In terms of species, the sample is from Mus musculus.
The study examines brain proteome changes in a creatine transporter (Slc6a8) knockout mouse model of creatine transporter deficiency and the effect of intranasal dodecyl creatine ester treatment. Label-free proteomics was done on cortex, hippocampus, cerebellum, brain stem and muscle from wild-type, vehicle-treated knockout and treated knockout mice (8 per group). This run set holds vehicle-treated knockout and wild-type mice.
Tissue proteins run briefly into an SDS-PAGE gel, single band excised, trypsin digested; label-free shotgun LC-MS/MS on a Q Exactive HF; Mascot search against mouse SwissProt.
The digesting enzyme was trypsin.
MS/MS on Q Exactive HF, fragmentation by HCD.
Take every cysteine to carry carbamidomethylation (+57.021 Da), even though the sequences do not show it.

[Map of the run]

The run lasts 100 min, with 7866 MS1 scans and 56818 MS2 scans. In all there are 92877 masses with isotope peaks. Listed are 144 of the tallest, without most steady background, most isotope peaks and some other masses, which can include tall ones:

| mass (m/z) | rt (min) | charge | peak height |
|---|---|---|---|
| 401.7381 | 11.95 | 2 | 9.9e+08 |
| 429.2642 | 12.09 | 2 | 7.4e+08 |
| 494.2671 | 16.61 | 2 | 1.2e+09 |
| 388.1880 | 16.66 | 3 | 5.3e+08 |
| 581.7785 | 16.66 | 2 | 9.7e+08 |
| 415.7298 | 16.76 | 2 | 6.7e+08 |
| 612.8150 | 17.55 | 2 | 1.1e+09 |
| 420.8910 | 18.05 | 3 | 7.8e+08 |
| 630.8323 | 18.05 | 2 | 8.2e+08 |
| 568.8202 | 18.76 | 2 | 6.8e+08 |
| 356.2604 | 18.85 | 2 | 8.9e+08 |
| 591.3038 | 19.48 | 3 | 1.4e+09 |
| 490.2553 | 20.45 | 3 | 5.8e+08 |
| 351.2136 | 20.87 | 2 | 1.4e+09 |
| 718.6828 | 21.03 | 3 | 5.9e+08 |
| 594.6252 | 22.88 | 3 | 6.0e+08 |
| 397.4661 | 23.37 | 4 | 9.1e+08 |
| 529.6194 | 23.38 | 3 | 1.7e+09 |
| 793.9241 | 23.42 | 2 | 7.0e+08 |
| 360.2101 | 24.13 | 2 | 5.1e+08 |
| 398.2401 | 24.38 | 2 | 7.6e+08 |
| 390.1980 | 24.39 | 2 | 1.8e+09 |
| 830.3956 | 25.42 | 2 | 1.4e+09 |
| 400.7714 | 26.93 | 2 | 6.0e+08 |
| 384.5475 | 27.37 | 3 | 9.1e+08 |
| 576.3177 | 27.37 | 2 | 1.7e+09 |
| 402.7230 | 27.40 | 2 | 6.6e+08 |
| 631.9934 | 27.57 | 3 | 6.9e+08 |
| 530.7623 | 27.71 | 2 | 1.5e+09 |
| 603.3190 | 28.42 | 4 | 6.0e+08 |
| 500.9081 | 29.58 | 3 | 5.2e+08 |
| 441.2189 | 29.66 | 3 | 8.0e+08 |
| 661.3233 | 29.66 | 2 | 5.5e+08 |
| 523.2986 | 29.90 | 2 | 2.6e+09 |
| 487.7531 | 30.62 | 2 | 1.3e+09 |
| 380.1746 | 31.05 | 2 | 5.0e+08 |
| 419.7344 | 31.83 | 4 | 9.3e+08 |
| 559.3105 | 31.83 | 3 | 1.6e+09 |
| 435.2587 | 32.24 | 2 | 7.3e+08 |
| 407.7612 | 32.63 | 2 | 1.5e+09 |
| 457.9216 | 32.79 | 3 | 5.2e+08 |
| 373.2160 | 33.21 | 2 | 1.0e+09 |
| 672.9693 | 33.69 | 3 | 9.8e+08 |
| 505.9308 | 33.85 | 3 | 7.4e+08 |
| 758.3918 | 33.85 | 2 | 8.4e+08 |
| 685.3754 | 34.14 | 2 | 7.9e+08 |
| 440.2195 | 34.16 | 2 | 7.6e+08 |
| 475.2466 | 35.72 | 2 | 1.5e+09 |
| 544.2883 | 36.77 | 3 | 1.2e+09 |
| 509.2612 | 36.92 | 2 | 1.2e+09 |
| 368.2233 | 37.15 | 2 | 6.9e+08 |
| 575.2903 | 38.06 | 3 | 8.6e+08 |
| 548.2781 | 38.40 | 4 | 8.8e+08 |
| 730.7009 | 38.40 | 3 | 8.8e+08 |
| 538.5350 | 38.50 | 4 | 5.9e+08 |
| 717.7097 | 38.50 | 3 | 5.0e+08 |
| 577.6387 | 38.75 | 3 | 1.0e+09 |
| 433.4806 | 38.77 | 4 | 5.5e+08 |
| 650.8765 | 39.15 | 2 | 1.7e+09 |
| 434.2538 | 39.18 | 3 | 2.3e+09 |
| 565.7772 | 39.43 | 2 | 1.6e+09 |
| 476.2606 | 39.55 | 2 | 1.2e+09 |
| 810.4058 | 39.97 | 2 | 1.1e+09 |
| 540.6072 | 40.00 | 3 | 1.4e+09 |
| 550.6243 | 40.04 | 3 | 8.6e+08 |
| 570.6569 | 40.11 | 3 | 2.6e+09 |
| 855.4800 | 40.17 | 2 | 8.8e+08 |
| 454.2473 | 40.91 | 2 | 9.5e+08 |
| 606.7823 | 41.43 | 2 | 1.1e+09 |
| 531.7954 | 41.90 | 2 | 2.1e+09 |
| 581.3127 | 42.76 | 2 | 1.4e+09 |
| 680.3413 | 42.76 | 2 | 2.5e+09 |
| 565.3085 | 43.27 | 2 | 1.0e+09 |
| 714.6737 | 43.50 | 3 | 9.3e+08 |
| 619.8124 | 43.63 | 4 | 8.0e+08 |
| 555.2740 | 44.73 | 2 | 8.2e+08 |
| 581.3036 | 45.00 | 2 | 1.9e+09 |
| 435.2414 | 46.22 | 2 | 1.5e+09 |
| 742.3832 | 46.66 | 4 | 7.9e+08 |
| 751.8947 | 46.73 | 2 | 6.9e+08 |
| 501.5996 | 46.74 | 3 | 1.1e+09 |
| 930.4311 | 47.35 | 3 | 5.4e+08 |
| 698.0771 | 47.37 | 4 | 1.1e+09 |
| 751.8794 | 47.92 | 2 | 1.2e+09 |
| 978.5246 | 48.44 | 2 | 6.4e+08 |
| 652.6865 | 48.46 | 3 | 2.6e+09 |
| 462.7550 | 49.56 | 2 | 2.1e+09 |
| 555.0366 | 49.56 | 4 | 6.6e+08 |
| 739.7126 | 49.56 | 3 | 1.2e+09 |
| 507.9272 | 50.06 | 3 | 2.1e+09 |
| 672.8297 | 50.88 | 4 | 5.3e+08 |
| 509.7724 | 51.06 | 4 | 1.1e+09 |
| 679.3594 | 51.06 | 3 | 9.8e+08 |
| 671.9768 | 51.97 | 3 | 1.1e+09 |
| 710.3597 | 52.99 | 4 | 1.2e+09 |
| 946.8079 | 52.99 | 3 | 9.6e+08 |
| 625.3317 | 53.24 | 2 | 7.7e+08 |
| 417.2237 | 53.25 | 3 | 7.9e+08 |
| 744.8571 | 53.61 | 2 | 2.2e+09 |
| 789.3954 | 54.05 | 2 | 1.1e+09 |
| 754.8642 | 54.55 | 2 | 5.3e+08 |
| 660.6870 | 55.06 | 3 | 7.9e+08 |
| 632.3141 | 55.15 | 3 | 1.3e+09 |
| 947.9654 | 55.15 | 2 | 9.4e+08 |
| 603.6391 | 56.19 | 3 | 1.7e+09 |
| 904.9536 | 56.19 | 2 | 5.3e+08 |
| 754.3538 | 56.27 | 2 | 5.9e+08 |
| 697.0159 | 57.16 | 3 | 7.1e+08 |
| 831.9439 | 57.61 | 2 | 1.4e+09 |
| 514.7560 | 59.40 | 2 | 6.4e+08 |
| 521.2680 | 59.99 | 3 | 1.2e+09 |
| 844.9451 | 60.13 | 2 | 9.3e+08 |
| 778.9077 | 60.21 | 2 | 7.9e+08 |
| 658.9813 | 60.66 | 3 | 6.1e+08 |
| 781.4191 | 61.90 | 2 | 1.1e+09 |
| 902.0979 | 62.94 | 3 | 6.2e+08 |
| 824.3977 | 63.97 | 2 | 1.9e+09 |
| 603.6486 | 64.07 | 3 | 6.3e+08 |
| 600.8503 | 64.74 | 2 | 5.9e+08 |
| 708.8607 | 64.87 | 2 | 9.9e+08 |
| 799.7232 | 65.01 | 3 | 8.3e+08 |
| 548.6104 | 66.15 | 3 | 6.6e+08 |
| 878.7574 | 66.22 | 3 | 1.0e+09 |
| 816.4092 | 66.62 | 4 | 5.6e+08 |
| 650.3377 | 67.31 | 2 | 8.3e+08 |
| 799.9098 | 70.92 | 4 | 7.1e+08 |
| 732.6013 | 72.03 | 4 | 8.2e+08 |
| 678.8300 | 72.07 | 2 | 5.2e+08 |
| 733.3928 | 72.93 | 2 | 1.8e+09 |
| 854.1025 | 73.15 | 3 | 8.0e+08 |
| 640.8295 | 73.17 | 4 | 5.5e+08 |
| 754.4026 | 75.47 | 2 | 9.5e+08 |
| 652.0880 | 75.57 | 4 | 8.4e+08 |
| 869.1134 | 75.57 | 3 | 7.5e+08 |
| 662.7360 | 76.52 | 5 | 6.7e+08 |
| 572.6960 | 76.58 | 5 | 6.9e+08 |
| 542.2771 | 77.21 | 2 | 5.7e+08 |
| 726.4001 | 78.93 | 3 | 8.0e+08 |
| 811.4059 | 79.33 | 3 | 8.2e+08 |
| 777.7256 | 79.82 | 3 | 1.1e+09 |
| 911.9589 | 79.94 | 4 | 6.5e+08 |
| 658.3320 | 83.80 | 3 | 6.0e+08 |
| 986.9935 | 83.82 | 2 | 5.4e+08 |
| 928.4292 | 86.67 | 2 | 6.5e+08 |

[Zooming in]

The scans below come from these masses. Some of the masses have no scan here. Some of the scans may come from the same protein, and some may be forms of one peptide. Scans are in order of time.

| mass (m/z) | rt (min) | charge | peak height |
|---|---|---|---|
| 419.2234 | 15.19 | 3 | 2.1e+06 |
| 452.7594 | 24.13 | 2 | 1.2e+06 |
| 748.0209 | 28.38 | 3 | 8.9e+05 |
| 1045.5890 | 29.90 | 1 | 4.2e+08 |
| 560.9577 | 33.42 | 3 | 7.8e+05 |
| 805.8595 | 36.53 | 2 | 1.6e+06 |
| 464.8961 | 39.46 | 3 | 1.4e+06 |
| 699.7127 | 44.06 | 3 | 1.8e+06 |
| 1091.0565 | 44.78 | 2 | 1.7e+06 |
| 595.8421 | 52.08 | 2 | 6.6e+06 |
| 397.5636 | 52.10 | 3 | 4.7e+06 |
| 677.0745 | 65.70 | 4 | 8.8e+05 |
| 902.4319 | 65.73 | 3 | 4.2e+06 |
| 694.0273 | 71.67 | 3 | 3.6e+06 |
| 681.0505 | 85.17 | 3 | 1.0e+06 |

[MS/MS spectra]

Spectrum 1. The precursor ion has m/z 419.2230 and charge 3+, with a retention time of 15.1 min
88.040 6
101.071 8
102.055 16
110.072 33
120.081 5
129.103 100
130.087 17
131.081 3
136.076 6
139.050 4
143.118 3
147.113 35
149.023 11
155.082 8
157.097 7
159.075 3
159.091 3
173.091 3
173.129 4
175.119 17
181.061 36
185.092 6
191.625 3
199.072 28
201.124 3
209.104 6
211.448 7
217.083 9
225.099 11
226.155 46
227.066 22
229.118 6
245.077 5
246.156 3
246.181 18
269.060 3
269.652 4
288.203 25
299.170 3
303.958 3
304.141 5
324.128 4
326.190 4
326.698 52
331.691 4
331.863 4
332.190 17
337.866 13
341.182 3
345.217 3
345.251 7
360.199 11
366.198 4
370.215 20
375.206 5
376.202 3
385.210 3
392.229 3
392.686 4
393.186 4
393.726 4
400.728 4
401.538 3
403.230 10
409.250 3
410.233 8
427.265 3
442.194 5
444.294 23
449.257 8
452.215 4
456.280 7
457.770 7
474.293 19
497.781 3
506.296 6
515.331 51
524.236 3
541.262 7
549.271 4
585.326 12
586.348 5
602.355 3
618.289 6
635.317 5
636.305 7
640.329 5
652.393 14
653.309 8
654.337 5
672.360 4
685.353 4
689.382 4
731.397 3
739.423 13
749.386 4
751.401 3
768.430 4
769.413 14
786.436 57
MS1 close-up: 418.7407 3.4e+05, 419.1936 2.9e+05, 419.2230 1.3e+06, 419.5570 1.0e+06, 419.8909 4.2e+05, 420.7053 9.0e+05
Peak labels:
- y1, 147.113
- y2, 246.181
- y3, 345.251
- y3++, 173.129
- y4, 474.293
- y5, 602.355
- y6, 689.382
- y7, 786.436
- y7++, 393.726
- y8++, 457.770
- y9++, 506.296
- y9+++, 337.866
- b2, 245.077
- y1-H2O, 129.103
- y1-NH3, 130.087
- y4-H2O, 456.280
- y5-NH3, 585.326
- y6-NH3, 672.360
- y7-H2O, 768.430
- y7-NH3, 769.413
- y7-NH3++, 385.210
- y8-NH3++, 449.257
- y9-NH3++, 497.781
- b2-H2O, 227.066
- b4-H2O, 452.215
- b5-H2O, 549.271
- b6-H2O, 636.305
- a1, 102.055
- a2, 217.083
- DPK internal, 341.182
- PSQE internal, 442.194
- PSQEV internal, 541.262
- PSQEVV internal, 640.329
- immonium D, 88.040
- immonium Q, 101.071
Likeliest peptide: EDPKPSQEVVK (high, 99%)
Source protein: Histone-lysine N-methyltransferase Smyd1 (Smyd1, P97443)

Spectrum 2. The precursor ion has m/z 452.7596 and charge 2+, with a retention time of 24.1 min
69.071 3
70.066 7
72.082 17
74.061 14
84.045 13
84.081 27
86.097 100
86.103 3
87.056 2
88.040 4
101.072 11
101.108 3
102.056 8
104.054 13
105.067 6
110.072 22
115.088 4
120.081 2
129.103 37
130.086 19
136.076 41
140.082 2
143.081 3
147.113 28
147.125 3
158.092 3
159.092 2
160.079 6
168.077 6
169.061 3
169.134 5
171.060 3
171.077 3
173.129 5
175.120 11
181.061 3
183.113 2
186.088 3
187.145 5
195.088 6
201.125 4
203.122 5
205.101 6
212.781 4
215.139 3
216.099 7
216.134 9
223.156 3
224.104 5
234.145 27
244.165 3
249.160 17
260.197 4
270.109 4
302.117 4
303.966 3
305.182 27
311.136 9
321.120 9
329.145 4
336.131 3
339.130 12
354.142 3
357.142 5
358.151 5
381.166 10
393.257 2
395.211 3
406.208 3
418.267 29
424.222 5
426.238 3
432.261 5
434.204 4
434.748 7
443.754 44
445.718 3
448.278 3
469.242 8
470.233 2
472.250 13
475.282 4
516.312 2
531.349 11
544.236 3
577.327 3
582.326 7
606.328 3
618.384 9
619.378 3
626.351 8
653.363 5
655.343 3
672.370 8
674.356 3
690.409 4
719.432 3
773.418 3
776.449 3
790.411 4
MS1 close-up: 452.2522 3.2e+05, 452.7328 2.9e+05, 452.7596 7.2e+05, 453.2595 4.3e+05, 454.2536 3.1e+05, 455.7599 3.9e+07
Peak labels:
- y1, 147.113
- y2, 234.145
- y3, 305.182
- y4, 418.267
- y5, 531.349
- y6, 618.384
- y7, 719.432
- y8, 776.449
- b2, 186.088
- y1-H2O, 129.103
- y1-NH3, 130.086
- y2-H2O, 216.134
- y4-NH3++, 201.125
- b2-H2O, 168.077
- b2-NH3, 169.061
- b3-NH3, 270.109
- b4-NH3, 357.142
- b5-H2O, 469.242
- b6-H2O, 582.326
- b7-H2O, 653.363
- a1, 101.072
- a2, 158.092
- p-H2O++, 443.754
- immonium T, 74.061
- immonium Q-NH3, 84.045
- immonium K-NH3, 84.081
- immonium L/I, 86.097
- immonium K, 101.108
Likeliest peptide: QGTSLLASK (high, 99%)
Source protein: Microtubule-associated protein (Map4, A0A0G2JFH2)

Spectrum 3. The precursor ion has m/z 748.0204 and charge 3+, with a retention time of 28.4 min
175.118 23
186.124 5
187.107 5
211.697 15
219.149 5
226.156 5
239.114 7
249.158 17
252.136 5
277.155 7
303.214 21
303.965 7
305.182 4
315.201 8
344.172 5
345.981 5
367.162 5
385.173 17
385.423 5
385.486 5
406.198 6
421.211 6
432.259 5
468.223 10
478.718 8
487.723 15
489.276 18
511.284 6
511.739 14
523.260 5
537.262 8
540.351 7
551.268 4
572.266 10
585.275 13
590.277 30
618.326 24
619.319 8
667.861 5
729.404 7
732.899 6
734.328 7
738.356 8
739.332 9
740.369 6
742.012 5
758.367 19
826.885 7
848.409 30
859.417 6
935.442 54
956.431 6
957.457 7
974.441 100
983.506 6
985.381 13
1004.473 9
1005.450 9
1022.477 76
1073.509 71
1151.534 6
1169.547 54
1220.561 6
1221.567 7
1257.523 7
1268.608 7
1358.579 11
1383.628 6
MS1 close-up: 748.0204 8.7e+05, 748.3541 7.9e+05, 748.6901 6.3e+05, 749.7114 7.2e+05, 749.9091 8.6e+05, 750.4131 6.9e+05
Peak labels:
- y1, 175.118
- y2, 303.214
- y3, 432.259
- y4, 489.276
- y5, 618.326
- y7, 848.409
- y8, 935.442
- y8++, 468.223
- y9, 1022.477
- y9++, 511.739
- y10, 1169.547
- y10++, 585.275
- y11, 1268.608
- y12, 1383.628
- y15++, 826.885
- b2, 186.124
- b6, 590.277
- b7++, 344.172
- b8, 758.367
- b9, 859.417
- b10, 974.441
- b10++, 487.723
- b11, 1073.509
- b11++, 537.262
- b12, 1220.561
- y9-H2O, 1004.473
- y9-NH3, 1005.450
- y10-H2O, 1151.534
- y13-NH3++, 734.328
- b6-H2O, 572.266
- b8-H2O, 740.369
- b9-H2O++, 421.211
- b10-H2O, 956.431
- b10-H2O++, 478.718
- b15-H2O++, 739.332
- p-H2O+++, 742.012
- PATD internal, 385.173
- b12 isotope, 1221.567
Likeliest peptide: KGSSETPATDVFSSTEEGEKR (high, 99%)
Source protein: 26S proteasome non-ATPase regulatory subunit 12 (Psmd12, Q9D8W5)

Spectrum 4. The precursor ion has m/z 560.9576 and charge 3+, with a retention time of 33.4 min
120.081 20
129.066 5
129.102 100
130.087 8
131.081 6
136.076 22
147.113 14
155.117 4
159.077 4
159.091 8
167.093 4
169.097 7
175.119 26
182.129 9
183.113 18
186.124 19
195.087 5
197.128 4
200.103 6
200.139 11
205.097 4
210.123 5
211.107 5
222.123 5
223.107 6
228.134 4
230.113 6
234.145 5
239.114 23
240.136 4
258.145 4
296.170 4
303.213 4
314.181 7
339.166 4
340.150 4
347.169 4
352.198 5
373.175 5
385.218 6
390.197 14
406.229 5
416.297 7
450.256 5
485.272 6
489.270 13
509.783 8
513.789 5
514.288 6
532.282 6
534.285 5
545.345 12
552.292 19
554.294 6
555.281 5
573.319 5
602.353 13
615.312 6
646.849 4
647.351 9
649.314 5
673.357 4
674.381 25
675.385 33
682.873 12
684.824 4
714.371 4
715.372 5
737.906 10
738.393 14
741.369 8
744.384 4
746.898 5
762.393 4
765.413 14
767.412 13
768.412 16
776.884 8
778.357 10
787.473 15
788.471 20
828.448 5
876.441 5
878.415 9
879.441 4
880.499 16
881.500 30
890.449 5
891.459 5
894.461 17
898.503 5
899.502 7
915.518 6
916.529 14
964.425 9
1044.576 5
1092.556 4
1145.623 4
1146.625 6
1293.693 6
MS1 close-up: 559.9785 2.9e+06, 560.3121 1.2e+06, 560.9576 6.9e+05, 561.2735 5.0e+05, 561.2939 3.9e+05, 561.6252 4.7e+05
Peak labels:
- y1, 147.113
- y2, 234.145
- y4, 406.229
- y6, 649.314
- y7, 778.357
- y11++, 684.824
- y12++, 741.369
- y13++, 776.884
- b2, 200.139
- y1-H2O, 129.102
- y1-NH3, 130.087
- b2-H2O, 182.129
- b2-NH3, 183.113
- p-NH3+++, 555.281
- immonium F, 120.081
- immonium W, 159.091
Likeliest peptide: KALFEKWEQDTASK (high, 99%)
Source protein: Smoothelin-like protein 2 (Smtnl2, Q8CI12)
Further peaks fit a co-eluting peptide: QVEYLVNEK [z=2] - b2 228.134, y3 390.197, y5 602.353, y6 765.413, y7 894.461

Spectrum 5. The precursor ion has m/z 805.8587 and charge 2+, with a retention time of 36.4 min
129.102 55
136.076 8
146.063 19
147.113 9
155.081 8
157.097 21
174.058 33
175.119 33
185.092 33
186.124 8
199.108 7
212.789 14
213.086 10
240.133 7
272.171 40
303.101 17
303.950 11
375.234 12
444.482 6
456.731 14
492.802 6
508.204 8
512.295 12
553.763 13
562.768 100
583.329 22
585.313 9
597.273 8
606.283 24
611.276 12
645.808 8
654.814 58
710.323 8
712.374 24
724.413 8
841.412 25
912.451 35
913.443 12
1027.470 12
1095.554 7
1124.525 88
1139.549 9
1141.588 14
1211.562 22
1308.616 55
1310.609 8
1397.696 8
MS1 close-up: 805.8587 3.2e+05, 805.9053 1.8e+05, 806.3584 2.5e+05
Peak labels:
- y1, 175.119
- y3, 375.234
- y4, 512.295
- y5, 583.329
- y6, 712.374
- y7, 841.412
- y8, 912.451
- y8++, 456.731
- y9, 1027.470
- y10, 1124.525
- y10++, 562.768
- y11, 1211.562
- y11++, 606.283
- y12, 1308.616
- y12++, 654.814
- b1, 174.058
- b2, 303.101
- y10-H2O++, 553.763
- y11-H2O++, 597.273
- y12-H2O++, 645.808
- y13-H2O++, 710.323
- a1, 146.063
- PS-CO internal, 157.097
- PS internal, 185.092
- PD internal, 213.086
Likeliest peptide: [Acetyl]-MEPSPDAEEAHTVR (high, 99%)
Source protein: Smoothelin-like protein 2 (Smtnl2, Q8CI12)

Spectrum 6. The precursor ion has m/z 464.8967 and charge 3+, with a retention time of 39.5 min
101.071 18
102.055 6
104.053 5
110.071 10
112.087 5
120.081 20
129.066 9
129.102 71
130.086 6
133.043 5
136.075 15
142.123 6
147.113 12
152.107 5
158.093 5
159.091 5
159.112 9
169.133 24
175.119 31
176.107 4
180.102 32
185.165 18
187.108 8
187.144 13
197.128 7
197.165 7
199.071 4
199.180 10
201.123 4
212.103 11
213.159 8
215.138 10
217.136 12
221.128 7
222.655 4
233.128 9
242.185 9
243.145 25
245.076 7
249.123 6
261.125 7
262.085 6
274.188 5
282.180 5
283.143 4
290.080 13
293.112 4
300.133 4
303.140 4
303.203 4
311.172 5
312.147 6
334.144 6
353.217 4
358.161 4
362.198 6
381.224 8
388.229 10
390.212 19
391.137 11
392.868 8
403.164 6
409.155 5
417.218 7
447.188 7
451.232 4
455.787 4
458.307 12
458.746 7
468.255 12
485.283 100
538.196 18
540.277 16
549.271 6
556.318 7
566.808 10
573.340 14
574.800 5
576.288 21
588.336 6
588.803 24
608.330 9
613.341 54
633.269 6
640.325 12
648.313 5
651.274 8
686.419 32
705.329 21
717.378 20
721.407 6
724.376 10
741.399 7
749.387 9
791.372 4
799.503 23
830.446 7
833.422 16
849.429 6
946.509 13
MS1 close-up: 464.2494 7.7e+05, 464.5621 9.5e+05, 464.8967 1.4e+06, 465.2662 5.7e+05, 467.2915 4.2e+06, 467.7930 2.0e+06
Peak labels:
- y1, 175.119
- y2, 274.188
- y3, 388.229
- y4, 485.283
- y4++, 243.145
- y5, 556.318
- y6, 613.341
- y7, 741.399
- b2, 249.123
- b3, 409.155
- b4, 538.196
- b5, 651.274
- y1-NH3, 158.093
- y4-NH3, 468.255
- y7-NH3, 724.376
- b5-H2O, 633.269
- a2, 221.128
- PNV internal, 311.172
- CEI internal, 403.164
- immonium Q, 101.071
- immonium E, 102.055
- immonium R-NH3, 112.087
- immonium F, 120.081
- immonium C(cam), 133.043
Likeliest peptide: FTCEIQGAPNVR with an M+1 precursor (fairly high, 90%)
Source protein: Titin (Ttn, A2ASS6)
Further peaks fit a co-eluting peptide: IM[Oxidation]SVIKEWGTGR [z=3] - b2 261.125, y4 390.212, y5 576.288, y6 705.329, y7 833.422, y8 946.509

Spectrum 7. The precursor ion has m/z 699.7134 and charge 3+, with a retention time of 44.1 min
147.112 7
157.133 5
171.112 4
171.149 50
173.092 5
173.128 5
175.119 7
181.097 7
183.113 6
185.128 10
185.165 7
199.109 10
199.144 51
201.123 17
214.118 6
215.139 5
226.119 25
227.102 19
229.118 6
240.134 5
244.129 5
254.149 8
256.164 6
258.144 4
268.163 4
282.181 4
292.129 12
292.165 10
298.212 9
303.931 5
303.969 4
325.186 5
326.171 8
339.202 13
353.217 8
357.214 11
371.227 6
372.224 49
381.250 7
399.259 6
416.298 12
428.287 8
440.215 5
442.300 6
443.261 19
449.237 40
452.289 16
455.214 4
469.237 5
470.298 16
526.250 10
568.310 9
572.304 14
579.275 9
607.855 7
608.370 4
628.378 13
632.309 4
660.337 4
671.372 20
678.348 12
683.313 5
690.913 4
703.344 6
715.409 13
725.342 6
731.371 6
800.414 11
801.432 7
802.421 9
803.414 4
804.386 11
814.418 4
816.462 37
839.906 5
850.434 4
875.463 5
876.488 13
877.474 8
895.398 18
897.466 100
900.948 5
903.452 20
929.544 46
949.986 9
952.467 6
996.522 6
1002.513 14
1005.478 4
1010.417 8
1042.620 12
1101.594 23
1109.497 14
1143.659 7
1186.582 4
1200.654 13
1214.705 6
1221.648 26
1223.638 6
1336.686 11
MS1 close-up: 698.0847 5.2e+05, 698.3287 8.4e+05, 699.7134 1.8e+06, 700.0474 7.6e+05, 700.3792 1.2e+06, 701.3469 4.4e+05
Peak labels:
- y1, 147.112
- y3, 372.224
- y4, 443.261
- y5, 572.304
- y6, 671.372
- y7, 800.414
- y8, 897.466
- y8++, 449.237
- y11, 1221.648
- y14++, 814.418
- y17++, 949.986
- b2, 199.144
- b3, 298.212
- b4, 399.259
- b5, 470.298
- b8, 876.488
- b10, 1101.594
- b11, 1200.654
- y2-NH3, 258.144
- b4-H2O, 381.250
- b5-H2O, 452.289
- a2, 171.149
- a5, 442.300
- TA internal, 173.092
- VT-CO internal, 173.128
- VT-H2O internal, 183.113
- PE-CO internal, 199.109
- VT internal, 201.123
- PQ internal, 226.119
- PE internal, 227.102
- EV internal, 229.118
- KD internal, 244.129
- YK internal, 292.165
- PQV internal, 325.186
- VPE internal, 326.171
- VVTA internal, 371.227
- DPQV internal, 440.215
- PEVE internal, 455.214
- KDPQ internal, 469.237
- PEVEA internal, 526.250
Likeliest peptide: VVVTAYKDPQVPEVEAPQK (high, 99%)
Source protein: Microtubule-associated protein (Map4, A0A0G2JFH2)
Further peaks fit a co-eluting peptide: IAATILTSPDLRK [z=2] - b2 185.128, b3 256.164, b4 357.214, y3 416.298, y5 628.378, y6 715.409, y7 816.462, y8 929.544, y9 1042.620, y11 1214.705

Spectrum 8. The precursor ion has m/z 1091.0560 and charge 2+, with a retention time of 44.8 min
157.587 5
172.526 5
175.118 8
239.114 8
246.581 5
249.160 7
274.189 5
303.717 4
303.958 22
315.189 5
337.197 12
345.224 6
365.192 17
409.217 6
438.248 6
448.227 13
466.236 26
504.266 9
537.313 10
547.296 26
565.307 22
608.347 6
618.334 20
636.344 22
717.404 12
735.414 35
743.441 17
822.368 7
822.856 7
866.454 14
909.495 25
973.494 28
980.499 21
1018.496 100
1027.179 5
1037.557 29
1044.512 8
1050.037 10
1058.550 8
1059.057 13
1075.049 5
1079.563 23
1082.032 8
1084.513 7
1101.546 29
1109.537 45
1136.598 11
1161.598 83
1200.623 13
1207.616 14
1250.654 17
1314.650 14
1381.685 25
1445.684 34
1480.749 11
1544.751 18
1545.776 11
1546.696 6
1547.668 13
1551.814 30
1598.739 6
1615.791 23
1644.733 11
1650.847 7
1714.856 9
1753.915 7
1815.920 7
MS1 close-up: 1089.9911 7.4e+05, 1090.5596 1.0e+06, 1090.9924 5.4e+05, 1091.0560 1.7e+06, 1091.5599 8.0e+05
Peak labels: no assignments
Likeliest peptide: no reliable match

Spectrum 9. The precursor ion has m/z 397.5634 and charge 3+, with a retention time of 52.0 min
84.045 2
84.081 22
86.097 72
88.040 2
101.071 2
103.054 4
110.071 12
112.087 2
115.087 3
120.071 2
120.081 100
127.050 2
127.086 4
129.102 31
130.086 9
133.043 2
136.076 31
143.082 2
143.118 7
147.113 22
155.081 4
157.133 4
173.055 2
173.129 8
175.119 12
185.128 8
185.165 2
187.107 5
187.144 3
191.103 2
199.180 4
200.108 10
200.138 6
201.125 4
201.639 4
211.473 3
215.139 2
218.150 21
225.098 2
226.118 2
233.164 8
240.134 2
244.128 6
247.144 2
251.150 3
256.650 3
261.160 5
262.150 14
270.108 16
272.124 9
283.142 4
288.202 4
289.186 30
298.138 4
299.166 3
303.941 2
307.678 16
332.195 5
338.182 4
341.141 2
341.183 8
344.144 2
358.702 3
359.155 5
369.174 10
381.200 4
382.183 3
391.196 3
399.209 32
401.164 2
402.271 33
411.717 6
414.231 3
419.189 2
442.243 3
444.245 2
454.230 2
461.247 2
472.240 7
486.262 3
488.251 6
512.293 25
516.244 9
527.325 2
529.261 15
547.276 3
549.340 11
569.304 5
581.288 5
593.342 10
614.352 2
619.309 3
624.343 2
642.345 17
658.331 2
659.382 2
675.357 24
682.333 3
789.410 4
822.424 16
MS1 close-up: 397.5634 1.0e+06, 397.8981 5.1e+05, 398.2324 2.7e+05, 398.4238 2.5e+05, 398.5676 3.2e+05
Peak labels:
- y1, 147.113
- y2, 218.150
- y3, 289.186
- y4, 402.271
- y4++, 201.639
- y5, 549.340
- b4, 414.231
- b5, 529.261
- b6, 642.345
- b7, 789.410
- y1-H2O, 129.102
- y1-NH3, 130.086
- y2-H2O, 200.138
- y2-NH3, 201.125
- a2, 143.118
- a6, 614.352
- AA-CO internal, 115.087
- AA internal, 143.082
- LA-CO internal, 157.133
- LA internal, 185.128
- LF-CO internal, 233.164
- KD internal, 244.128
- LF internal, 261.160
- FLA internal, 332.195
- DDL internal, 344.144
- KDD internal, 359.155
- LKDD internal, 472.240
- immonium K-NH3, 84.081
- immonium L/I, 86.097
- immonium D, 88.040
- immonium F, 120.081
Likeliest peptide: GLKDDLFLAAK (high, 99%)
Source protein: Histone-lysine N-methyltransferase Smyd1 (Smyd1, P97443)

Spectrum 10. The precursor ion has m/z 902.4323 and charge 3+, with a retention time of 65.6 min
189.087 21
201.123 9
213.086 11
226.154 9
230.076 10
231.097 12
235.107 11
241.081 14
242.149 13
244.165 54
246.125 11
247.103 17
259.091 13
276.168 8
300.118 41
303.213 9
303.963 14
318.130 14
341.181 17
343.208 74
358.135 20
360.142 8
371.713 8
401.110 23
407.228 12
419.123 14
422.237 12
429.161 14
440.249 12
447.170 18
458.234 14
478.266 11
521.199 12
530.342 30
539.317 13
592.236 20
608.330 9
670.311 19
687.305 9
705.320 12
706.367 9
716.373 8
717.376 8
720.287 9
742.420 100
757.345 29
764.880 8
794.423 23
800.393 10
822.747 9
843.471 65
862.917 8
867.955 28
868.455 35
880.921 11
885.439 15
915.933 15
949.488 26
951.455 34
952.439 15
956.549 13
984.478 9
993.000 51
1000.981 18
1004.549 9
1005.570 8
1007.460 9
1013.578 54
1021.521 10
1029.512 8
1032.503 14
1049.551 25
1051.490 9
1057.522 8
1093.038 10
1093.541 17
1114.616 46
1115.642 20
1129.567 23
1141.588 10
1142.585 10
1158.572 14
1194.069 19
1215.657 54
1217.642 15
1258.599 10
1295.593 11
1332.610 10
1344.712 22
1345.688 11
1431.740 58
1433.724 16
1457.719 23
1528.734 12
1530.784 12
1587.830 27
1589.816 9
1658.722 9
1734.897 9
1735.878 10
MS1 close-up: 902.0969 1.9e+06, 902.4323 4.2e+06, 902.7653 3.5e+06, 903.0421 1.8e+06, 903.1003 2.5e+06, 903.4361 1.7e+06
Peak labels:
- y2, 244.165
- y3, 407.228
- y4, 478.266
- y6, 706.367
- y9, 1021.521
- y14, 1457.719
- y15, 1528.734
- y15++, 764.880
- y16++, 800.393
- y18++, 915.933
- y19++, 951.455
- y20++, 1000.981
- y21++, 1057.522
- y22++, 1093.038
- b3, 230.076
- b4, 358.135
- b5, 521.199
- b6, 592.236
- b7, 705.320
- y2-H2O, 226.154
- y10-NH3, 1141.588
- y25-NH3++, 1258.599
- b7-H2O, 687.305
- y22++ isotope, 1093.541
- y10-NH3 isotope, 1142.585
Likeliest peptide: DGGQYALVAACAAGGQGHAMIVEAYPK (high, 99%)
Source protein: Trifunctional enzyme subunit beta, mitochondrial (Hadhb, Q99JY0)
Further peaks fit a co-eluting peptide: STEECLSYFGVSETTGLTPDQVKR [z=3] - b2 189.087, y2 303.213, b3 318.130, b4 447.170, y4 530.342, b6 720.287, y6 742.420, y7 843.471, y8 956.549, y9 1013.578, y10 1114.616, y12 1344.712, y13 1431.740, y15 1587.830, y16 1734.897

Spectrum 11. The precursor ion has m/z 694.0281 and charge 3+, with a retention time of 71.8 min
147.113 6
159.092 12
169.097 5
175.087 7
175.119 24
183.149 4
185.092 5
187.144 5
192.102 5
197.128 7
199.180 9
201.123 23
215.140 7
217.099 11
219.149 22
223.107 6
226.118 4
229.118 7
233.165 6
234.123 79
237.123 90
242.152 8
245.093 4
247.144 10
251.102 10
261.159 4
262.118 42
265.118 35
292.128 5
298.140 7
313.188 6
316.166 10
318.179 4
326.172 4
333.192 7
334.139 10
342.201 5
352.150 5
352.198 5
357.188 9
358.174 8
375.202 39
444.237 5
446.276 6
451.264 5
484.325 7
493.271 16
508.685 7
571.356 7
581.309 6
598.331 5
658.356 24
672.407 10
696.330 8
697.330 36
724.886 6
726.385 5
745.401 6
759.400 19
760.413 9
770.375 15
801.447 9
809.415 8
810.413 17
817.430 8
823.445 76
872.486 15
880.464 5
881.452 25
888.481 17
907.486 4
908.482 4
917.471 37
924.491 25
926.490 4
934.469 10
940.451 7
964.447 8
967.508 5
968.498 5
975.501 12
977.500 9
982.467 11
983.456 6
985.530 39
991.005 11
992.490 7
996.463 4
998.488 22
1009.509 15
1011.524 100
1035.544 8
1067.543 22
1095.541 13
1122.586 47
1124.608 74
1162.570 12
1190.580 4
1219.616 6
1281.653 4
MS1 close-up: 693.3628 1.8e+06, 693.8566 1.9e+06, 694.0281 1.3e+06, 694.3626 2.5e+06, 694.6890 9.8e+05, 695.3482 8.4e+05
Peak labels: no assignments
Likeliest peptide: no reliable match

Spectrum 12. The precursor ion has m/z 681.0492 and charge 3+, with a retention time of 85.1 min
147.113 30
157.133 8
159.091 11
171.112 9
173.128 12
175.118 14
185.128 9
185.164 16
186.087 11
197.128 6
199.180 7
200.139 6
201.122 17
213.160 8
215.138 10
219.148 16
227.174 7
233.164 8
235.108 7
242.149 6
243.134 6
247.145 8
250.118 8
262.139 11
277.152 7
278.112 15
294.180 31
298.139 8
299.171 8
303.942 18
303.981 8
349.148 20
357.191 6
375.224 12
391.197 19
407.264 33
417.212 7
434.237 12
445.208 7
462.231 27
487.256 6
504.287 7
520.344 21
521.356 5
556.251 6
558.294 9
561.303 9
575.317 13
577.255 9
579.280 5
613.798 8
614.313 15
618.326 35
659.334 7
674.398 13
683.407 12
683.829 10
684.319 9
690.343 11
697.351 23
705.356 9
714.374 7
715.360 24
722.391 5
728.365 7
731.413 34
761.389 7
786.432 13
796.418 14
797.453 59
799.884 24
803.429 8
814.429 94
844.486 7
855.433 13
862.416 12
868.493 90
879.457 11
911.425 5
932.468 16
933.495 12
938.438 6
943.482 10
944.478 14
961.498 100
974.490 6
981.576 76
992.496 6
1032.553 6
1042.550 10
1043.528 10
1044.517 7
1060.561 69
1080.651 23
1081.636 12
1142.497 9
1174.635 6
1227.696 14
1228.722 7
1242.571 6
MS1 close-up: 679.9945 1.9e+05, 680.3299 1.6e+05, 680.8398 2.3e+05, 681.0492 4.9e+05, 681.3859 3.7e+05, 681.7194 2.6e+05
Peak labels:
- y1, 147.113
- y2, 294.180
- y3, 407.264
- y4, 520.344
- y5, 683.407
- y6, 797.453
- y7, 868.493
- y8, 981.576
- y9, 1080.651
- y10, 1227.696
- b5, 614.313
- b6, 715.360
- b7, 814.429
- b8, 961.498
- b9, 1060.561
- b13++, 761.389
- y2-NH3, 277.152
- b6-H2O, 697.351
- b7-H2O, 796.418
- b8-H2O, 943.482
- b8-NH3, 944.478
- b9-H2O, 1042.550
- b9-NH3, 1043.528
- a7, 786.432
- a8, 933.495
- LA-CO internal, 157.133
- TV-CO internal, 173.128
- LA internal, 185.128
- VL-CO internal, 185.164
- AN internal, 186.087
- IL-CO internal, 199.180
- TV internal, 201.122
- VL internal, 213.160
- LE-CO internal, 215.138
- VF-CO internal, 219.148
- IL internal, 227.174
- LE internal, 243.134
- VF internal, 247.145
- NY-CO internal, 250.118
- NY internal, 278.112
- LAN internal, 299.171
- ANY internal, 349.148
- NYI internal, 391.197
- LANY internal, 462.231
Likeliest peptide: KLEQDTVFVLANYILFK (high, 99%)
Source protein: Alpha-1-antitrypsin 1-5 (Serpina1e, Q00898)

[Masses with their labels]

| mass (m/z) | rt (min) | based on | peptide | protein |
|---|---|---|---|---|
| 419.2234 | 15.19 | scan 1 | EDPKPSQEVVK | Smyd1 |
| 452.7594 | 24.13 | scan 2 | QGTSLLASK | Map4 |
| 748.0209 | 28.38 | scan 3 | KGSSETPATDVFSSTEEGEKR | Psmd12 |
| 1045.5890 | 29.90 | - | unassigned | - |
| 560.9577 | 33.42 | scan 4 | KALFEKWEQDTASK | Smtnl2 |
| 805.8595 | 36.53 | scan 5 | [Acetyl]-MEPSPDAEEAHTVR | Smtnl2 |
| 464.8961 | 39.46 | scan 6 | FTCEIQGAPNVR with an M+1 precursor | Ttn |
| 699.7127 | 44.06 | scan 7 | VVVTAYKDPQVPEVEAPQK | Map4 |
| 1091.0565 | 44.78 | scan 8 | unassigned | - |
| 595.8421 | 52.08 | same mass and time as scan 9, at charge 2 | GLKDDLFLAAK | Smyd1 |
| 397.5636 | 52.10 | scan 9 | GLKDDLFLAAK | Smyd1 |
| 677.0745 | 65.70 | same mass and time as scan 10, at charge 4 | DGGQYALVAACAAGGQGHAMIVEAYPK | Hadhb |
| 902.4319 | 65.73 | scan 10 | DGGQYALVAACAAGGQGHAMIVEAYPK | Hadhb |
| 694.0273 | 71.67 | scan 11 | unassigned | - |
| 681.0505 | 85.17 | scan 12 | KLEQDTVFVLANYILFK | Serpina1e |

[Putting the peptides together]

- Scans 1 and 9: 2 peptides of Histone-lysine N-methyltransferase Smyd1 (Smyd1, P97443). These scans cover residues 282-303 of its 490 residues.
- Scans 2 and 7: 2 peptides of Microtubule-associated protein (Map4, A0A0G2JFH2). These scans cover residues 358-366 and 1022-1040 of its 1441 residues.
- Scans 4 and 5: 2 peptides of Smoothelin-like protein 2 (Smtnl2, Q8CI12). These scans cover residues 1-14 and 312-325 of its 456 residues.